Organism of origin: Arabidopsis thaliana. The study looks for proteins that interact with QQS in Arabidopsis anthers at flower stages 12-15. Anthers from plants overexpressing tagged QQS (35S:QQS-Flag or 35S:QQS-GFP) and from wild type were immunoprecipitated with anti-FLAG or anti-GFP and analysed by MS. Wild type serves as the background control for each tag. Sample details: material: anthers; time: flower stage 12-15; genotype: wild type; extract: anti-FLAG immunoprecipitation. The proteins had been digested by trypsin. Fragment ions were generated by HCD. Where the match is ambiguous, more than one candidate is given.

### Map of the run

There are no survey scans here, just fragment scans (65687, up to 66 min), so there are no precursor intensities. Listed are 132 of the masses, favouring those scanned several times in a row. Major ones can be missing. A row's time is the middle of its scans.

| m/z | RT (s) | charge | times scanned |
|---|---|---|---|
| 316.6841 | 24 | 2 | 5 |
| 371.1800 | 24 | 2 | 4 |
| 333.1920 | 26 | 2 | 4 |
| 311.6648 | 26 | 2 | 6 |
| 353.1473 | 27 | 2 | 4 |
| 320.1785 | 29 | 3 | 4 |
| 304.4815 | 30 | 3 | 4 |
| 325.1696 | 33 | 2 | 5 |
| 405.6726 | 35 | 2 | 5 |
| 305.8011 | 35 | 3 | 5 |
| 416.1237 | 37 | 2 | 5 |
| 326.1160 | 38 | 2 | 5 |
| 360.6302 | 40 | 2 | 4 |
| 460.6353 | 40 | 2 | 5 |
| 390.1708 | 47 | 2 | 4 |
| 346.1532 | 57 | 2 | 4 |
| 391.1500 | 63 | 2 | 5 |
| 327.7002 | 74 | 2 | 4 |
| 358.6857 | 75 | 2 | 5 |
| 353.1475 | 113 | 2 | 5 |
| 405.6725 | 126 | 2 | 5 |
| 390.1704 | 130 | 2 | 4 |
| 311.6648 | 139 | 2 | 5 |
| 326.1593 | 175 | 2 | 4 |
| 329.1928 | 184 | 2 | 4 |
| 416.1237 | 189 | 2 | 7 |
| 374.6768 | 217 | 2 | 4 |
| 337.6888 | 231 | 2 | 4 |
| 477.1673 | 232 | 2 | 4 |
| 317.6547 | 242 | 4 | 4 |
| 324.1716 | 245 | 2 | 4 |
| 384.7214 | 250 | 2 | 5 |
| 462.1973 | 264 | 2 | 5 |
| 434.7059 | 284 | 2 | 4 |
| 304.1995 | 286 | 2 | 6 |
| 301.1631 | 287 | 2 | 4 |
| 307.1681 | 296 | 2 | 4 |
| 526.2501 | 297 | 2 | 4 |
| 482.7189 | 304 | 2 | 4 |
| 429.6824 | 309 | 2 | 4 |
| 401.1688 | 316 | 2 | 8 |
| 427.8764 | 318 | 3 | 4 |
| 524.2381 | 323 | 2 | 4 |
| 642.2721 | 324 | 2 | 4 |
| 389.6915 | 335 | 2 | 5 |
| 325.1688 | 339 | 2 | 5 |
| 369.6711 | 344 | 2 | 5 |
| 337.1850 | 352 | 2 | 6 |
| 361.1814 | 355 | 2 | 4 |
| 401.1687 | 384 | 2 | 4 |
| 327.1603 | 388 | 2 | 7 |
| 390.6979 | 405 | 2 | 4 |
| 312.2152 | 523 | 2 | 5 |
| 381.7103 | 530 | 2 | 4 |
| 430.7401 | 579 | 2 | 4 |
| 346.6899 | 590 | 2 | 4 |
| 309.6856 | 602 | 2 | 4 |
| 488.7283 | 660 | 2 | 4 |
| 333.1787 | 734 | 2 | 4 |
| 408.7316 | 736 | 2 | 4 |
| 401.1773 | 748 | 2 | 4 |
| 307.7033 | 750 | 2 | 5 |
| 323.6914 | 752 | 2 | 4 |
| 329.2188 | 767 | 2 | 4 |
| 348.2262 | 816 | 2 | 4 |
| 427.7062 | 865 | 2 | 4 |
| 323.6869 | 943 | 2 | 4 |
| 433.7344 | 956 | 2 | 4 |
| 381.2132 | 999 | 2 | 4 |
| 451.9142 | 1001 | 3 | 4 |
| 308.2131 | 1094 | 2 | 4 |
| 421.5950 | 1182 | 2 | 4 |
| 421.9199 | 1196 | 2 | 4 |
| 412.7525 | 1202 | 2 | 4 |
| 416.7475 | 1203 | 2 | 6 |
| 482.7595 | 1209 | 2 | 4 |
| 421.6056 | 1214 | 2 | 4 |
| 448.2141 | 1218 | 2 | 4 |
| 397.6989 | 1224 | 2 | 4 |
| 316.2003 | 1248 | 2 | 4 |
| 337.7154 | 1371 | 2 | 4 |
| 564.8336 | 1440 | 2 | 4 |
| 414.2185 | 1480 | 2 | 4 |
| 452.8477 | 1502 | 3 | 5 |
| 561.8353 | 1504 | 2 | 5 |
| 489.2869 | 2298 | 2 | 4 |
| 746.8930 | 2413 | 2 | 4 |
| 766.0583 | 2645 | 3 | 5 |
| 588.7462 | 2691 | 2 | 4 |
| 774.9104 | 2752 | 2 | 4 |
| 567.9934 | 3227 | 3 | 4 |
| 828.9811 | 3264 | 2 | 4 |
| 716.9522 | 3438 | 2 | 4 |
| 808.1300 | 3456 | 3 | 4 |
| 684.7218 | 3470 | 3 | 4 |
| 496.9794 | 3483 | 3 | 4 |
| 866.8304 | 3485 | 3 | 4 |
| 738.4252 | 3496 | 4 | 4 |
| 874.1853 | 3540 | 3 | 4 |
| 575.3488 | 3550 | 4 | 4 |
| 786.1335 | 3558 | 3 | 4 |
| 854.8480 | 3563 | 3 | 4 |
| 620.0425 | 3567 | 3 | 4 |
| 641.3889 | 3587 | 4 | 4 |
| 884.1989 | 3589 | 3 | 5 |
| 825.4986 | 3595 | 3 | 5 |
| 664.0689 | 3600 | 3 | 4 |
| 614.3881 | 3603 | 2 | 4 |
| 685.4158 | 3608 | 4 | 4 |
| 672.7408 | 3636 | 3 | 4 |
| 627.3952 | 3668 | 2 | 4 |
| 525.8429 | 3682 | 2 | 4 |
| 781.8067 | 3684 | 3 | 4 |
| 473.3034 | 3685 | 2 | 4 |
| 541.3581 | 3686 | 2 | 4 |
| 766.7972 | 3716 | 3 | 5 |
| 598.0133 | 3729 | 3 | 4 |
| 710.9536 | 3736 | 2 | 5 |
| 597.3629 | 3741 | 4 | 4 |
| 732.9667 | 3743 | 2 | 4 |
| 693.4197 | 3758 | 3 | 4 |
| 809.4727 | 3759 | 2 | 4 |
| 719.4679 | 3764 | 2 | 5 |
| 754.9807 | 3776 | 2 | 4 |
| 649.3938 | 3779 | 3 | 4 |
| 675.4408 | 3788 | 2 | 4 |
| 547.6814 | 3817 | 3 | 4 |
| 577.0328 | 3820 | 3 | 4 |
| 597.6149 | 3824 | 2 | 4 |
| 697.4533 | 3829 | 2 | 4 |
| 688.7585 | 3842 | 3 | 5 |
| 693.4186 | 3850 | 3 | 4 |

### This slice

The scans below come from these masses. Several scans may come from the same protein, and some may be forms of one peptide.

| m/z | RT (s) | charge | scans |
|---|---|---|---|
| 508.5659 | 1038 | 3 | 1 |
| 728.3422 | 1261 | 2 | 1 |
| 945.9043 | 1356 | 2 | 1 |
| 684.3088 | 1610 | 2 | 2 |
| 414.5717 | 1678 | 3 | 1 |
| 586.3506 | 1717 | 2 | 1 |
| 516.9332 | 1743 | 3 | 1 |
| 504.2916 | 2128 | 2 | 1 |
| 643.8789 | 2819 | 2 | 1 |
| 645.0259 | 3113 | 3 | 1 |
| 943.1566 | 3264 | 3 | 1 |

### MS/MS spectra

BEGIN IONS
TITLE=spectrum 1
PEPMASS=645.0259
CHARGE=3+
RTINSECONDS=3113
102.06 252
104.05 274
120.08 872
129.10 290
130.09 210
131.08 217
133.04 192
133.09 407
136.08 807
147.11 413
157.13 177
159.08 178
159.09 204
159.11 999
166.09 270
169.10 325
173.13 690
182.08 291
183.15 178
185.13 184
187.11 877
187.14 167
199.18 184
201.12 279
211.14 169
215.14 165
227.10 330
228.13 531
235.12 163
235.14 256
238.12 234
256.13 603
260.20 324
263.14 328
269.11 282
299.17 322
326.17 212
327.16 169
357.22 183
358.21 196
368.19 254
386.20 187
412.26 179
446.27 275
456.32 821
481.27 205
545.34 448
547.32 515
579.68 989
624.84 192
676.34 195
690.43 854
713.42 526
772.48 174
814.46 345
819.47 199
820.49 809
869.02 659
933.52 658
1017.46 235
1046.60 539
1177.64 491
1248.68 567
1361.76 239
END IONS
Matched peaks:
y1 147.11
y2 260.20
y4 456.32
y6 690.43
y7 819.47
y8 933.52
y9 1046.60
y10 1177.64
y11 1248.68
y11++ 624.84
y12 1361.76
b2 187.11
y1-H2O 129.10
y1-NH3 130.09
b2-H2O 169.10
b3-H2O 256.13
b4-H2O 327.16
a2 159.11
int GGL 228.13
int AGGL 299.17
immonium E 102.06
immonium M 104.05
Potential peptides:
- VSSAGGLLAMLNEPHPVLK, probability 0.99
From: 26S proteasome non-ATPase regulatory subunit 1 homolog A (RPN2A, O48844)

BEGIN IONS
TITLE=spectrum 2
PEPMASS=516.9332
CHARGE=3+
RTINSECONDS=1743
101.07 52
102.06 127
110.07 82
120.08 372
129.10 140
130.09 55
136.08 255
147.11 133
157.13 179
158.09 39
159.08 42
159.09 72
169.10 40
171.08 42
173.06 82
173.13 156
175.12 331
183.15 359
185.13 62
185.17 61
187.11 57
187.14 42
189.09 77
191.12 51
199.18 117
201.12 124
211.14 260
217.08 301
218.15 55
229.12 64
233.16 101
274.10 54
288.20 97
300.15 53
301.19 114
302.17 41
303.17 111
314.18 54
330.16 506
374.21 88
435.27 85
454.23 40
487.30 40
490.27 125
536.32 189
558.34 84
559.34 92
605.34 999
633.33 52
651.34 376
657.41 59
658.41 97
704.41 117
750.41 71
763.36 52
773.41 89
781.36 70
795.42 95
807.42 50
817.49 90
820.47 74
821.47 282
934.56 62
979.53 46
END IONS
Matched peaks:
y1 175.12
y2 288.20
y3 435.27
y4 536.32
y5 651.34
y6 750.41
b2 185.13
y1-NH3 158.09
y5-H2O 633.33
b8-H2O 781.36
a2 157.13
immonium H 110.07
immonium F 120.08
Potential peptides:
- AIM[+15.9949]HAGTTVDTFLR, probability 0.98
From: 26S proteasome non-ATPase regulatory subunit 1 homolog A (RPN2A, O48844) (or a close relative)

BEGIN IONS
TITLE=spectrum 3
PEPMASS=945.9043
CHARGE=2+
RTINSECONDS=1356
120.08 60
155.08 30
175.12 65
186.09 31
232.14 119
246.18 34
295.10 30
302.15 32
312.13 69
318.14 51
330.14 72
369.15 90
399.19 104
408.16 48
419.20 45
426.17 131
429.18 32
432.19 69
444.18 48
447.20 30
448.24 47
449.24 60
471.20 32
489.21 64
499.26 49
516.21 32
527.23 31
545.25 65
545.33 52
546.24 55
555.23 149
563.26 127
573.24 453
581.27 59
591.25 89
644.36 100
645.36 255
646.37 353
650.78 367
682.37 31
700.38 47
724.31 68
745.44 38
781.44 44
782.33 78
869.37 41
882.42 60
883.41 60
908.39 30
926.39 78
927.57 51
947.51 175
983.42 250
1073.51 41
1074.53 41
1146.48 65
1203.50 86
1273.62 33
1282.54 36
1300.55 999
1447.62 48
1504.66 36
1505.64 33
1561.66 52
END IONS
Matched peaks:
y1 175.12
y2 232.14
y5 581.27
y8 782.33
y9 869.37
y10 926.39
y11 983.42
y12 1146.48
y13 1203.50
y14 1300.55
y14++ 650.78
y15 1447.62
y15++ 724.31
y17 1561.66
b5 330.14
b7 444.18
b8 591.25
b11 908.39
y5-H2O 563.26
y14-H2O 1282.54
b5-H2O 312.13
b6-H2O 369.15
b7-H2O 426.17
b8-H2O 573.24
a5 302.15
int PG 155.08
int GGA 186.09
int PGY 318.14
int PGYGG 432.19
immonium F 120.08
Potential peptides:
- GSGGAGGFPGYGGSGGSGYEGR, probability 0.99
From: Putative RNA-binding protein (RBGD2, O22791)

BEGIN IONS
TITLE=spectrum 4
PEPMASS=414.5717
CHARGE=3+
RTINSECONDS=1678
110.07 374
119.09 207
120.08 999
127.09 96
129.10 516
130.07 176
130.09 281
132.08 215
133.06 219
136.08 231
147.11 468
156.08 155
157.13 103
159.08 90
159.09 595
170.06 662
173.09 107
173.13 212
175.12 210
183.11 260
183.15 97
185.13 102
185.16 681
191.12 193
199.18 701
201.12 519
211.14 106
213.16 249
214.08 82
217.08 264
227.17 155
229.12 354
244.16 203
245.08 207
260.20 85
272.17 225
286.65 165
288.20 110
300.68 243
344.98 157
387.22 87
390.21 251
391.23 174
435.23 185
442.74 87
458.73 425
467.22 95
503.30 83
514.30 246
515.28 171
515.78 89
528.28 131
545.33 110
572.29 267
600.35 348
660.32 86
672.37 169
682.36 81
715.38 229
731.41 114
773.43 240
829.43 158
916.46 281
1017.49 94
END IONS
Matched peaks:
y1 175.12
y2 272.17
y3 435.23
y4 572.29
y4++ 286.65
y7 829.43
y8 916.46
y8++ 458.73
b2 213.16
a2 185.16
immonium H 110.07
immonium Y 136.08
Potential peptides:
- VLISGSIHYPR, probability 0.95
From: Beta-galactosidase 8 (BGAL8, Q9SCV4) (or a close relative)

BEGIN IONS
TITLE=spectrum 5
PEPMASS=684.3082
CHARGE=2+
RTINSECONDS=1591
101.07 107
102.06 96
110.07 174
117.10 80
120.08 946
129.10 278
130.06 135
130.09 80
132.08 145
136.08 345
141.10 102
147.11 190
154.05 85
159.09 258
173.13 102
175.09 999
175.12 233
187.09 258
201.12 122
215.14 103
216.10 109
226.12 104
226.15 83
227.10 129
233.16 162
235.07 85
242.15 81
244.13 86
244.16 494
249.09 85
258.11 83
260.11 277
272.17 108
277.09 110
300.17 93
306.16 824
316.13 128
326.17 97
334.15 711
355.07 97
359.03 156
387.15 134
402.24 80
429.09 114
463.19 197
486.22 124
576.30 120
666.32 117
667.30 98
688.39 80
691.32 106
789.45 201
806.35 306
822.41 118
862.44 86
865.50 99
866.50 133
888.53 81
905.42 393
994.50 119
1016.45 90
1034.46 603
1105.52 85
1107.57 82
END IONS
Matched peaks:
y1 147.11
y2 244.16
y4 402.24
y6 576.30
y7 691.32
y8 806.35
y9 905.42
y10 1034.46
b2 334.15
b3 463.19
y1-H2O 129.10
y1-NH3 130.09
y2-H2O 226.15
y10-H2O 1016.45
a2 306.16
int WE 316.13
immonium E 102.06
immonium F 120.08
immonium W 159.09
Potential peptides:
- FWEVDDSSSAPK, probability 0.99
From: Kunitz trypsin inhibitor 2 (KTI2, Q9C7S6)

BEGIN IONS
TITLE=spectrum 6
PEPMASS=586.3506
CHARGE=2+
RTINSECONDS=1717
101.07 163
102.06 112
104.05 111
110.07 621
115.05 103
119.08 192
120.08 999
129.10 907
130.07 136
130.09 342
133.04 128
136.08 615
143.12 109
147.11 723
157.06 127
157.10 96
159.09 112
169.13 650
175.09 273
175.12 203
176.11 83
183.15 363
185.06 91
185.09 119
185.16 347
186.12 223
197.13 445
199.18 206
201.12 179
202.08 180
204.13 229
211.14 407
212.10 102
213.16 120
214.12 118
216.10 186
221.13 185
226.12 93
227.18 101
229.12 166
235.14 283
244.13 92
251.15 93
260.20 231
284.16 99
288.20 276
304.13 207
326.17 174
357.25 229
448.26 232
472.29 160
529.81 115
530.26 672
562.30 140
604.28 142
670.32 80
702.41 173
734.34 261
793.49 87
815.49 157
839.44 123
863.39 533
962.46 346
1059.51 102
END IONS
Matched peaks:
y1 147.11
y2 260.20
y6 702.41
y7 815.49
y8++ 472.29
y9++ 529.81
b2 229.12
y1-H2O 129.10
y1-NH3 130.09
a2 201.12
immonium E 102.06
Potential peptides:
- LDKLEEAIIK, probability 0.90
From: 26S proteasome non-ATPase regulatory subunit 1 homolog A (RPN2A, O48844) (or a close relative)

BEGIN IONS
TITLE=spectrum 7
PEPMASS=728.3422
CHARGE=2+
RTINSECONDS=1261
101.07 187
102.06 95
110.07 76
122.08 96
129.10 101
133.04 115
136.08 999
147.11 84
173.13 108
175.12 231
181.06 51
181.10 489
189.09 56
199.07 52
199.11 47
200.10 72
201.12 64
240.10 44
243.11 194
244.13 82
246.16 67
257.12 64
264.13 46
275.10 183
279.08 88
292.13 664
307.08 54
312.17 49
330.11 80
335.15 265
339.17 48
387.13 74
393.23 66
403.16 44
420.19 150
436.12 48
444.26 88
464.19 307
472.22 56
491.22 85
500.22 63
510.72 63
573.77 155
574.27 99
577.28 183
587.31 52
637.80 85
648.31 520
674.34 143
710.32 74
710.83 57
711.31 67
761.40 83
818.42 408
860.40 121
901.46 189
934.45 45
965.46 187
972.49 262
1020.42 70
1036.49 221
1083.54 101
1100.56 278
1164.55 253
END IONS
Matched peaks:
y1 175.12
y2 335.15
y3 464.19
y4 577.28
y5 648.31
y6 761.40
y7 818.42
y8 965.46
y9 1036.49
y10 1164.55
b2 292.13
b3 420.19
b4 491.22
y8-CH4SO 901.46
y9-CH4SO 972.49
y10-CH4SO 1100.56
y10-H2O++ 573.77
y10-NH3++ 574.27
y11-H2O++ 637.80
b2-NH3 275.10
b3-NH3 403.16
a2 264.13
int QA 200.10
int QQ 257.12
immonium Q 101.07
immonium E 102.06
immonium C(cam) 133.04
immonium Y 136.08
Potential peptides:
- YQQAM[+15.9949]GIAIEC[+57.0215]R, probability 0.99
From: 26S proteasome non-ATPase regulatory subunit 1 homolog A (RPN2A, O48844) (or a close relative)

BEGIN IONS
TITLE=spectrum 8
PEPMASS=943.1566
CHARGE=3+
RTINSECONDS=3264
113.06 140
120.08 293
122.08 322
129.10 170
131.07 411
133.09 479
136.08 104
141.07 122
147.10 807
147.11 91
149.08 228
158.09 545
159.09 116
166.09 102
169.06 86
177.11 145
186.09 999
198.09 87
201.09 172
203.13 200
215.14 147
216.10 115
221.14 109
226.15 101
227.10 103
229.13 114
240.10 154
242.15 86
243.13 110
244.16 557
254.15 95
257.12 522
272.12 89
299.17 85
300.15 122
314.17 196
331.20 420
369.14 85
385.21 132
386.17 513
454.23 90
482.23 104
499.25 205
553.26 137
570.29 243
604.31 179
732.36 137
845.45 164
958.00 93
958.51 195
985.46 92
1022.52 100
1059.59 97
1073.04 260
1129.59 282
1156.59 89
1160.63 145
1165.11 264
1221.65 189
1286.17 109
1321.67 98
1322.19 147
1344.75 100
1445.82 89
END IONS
Matched peaks:
y1 147.11
y2 244.16
y3 331.20
y5 604.31
y6 732.36
y7 845.45
y9 1059.59
y10 1160.63
y12 1344.75
y18++ 958.00
y19++ 1022.52
y20++ 1073.04
y21++ 1129.59
y22++ 1165.11
y23++ 1221.65
y24++ 1286.17
y25++ 1321.67
b2 186.09
b3 257.12
b4 386.17
b5 499.25
b6 570.29
y1-H2O 129.10
y2-H2O 226.15
y3-NH3 314.17
y22-NH3++ 1156.59
b2-NH3 169.06
b3-NH3 240.10
b4-NH3 369.14
b5-NH3 482.23
b6-NH3 553.26
a2 158.09
a3 229.13
int QS-H2O 198.09
int AE 201.09
int LT 215.14
int QS 216.10
int LQ 242.15
int EL 243.13
int AAE 272.12
int AAEL 385.21
immonium W 159.09
Potential peptides:
- NAAELALTETGSSHTALTTLLQSWSPK, probability 0.99
From: UDP-glycosyltransferase 88A1 (UGT88A1, Q9LK73)

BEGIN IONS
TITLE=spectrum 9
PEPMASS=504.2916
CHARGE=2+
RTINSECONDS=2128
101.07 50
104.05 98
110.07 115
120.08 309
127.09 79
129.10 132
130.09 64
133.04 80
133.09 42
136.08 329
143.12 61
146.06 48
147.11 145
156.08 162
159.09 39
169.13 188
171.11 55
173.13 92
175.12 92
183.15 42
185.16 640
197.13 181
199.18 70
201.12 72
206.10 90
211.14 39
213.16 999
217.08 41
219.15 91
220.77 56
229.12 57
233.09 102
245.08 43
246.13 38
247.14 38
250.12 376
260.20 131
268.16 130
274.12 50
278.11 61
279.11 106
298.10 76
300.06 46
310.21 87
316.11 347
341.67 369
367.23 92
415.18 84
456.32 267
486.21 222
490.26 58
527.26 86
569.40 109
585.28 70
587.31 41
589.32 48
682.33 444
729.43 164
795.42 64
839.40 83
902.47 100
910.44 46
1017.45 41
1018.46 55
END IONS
Matched peaks:
y1 156.08
y2 316.11
y3 415.18
y4 486.21
y5 585.28
y6 682.33
y6++ 341.67
y7 795.42
b2 213.16
y2-H2O 298.10
a2 185.16
int VA-CO 143.12
int PV-CO 169.13
int VA 171.11
int IP-CO 183.15
int PV 197.13
int IP 211.14
int PVA 268.16
int IPV 310.21
int PVAV 367.23
int PVAVC[+57.0215] 527.26
immonium H 110.07
immonium C(cam) 133.04
Potential peptides:
- VLIPVAVC[+57.0215]H, probability 0.99
From: Triose phosphate/phosphate translocator TPT, chloroplastic (TPT, Q9ZSR7)

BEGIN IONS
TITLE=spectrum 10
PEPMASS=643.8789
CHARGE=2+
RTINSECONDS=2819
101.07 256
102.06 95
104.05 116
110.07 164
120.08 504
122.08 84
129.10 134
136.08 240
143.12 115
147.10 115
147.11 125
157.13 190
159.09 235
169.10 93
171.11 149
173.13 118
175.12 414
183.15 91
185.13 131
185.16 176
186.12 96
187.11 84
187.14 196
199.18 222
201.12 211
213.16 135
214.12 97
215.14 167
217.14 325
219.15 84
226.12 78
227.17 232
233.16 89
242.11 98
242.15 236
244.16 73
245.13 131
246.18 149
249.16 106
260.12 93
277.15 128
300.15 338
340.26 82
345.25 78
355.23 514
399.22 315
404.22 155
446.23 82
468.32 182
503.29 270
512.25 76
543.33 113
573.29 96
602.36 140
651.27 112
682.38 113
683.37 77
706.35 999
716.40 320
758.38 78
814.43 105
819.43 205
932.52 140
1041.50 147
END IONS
Matched peaks:
y1 175.12
y4 446.23
y6 706.35
y7 819.43
y8 932.52
b2 227.17
b3 355.23
b4 468.32
a2 199.18
immonium Q 101.07
immonium Y 136.08
Potential peptides:
- LLQLLPYPSSR, probability 0.99
From: hypothetical protein (AT9943_LOCUS14425, A0A7G2ETY3)

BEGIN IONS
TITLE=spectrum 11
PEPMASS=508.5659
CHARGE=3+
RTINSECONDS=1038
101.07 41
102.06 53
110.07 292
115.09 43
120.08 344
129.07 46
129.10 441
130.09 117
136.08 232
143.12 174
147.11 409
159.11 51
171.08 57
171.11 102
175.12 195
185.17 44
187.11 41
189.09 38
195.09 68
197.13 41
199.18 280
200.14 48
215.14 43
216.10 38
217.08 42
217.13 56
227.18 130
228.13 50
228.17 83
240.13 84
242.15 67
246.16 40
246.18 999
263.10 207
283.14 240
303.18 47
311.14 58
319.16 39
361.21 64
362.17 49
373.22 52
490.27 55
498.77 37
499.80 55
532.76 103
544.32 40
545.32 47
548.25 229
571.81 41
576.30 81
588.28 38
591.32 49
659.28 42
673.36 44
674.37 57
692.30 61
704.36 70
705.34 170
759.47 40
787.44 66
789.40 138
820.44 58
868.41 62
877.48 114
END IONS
Matched peaks:
y1 175.12
y2 303.18
y5 692.30
y8++ 532.76
b2 217.08
y9-H2O++ 588.28
a2 189.09
immonium Q 101.07
immonium E 102.06
immonium F 120.08
Potential peptides:
- TDNEPFKEEMQR, probability 0.90
From: Beta-galactosidase 8 (BGAL8, Q9SCV4)

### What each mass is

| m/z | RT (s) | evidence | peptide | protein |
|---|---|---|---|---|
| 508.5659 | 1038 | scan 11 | TDNEPFKEEMQR | BGAL8 |
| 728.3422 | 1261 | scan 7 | YQQAM[+15.9949]GIAIEC[+57.0215]R | RPN2A (or a close relative) |
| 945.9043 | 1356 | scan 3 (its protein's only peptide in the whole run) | GSGGAGGFPGYGGSGGSGYEGR | RBGD2 (rests on one peptide) |
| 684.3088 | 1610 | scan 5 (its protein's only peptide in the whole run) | FWEVDDSSSAPK | KTI2 (rests on one peptide) |
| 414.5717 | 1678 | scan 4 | VLISGSIHYPR | BGAL8 (or a close relative) |
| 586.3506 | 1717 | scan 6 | LDKLEEAIIK | RPN2A (or a close relative) |
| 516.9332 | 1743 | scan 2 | AIM[+15.9949]HAGTTVDTFLR | RPN2A (or a close relative) |
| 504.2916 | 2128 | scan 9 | VLIPVAVC[+57.0215]H | TPT |
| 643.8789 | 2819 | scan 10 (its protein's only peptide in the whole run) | LLQLLPYPSSR | hypothetical protein (A0A7G2ETY3) (rests on one peptide) |
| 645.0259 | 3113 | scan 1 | VSSAGGLLAMLNEPHPVLK | RPN2A |
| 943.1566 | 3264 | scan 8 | NAAELALTETGSSHTALTTLLQSWSPK | UGT88A1 |

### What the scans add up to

- Scans 1, 2, 6 and 7: 4 peptides of 26S proteasome non-ATPase regulatory subunit 1 homolog A (RPN2A, O48844). These scans cover residues 6-24, 151-162, 164-173 and 383-396 of its 1004 residues. 3 of the peptides could also come from a close relative.
- Scans 4 and 11: 2 peptides of Beta-galactosidase 8 (BGAL8, Q9SCV4). These scans cover residues 47-57 and 147-158 of its 852 residues. 1 of the peptides could also come from a close relative.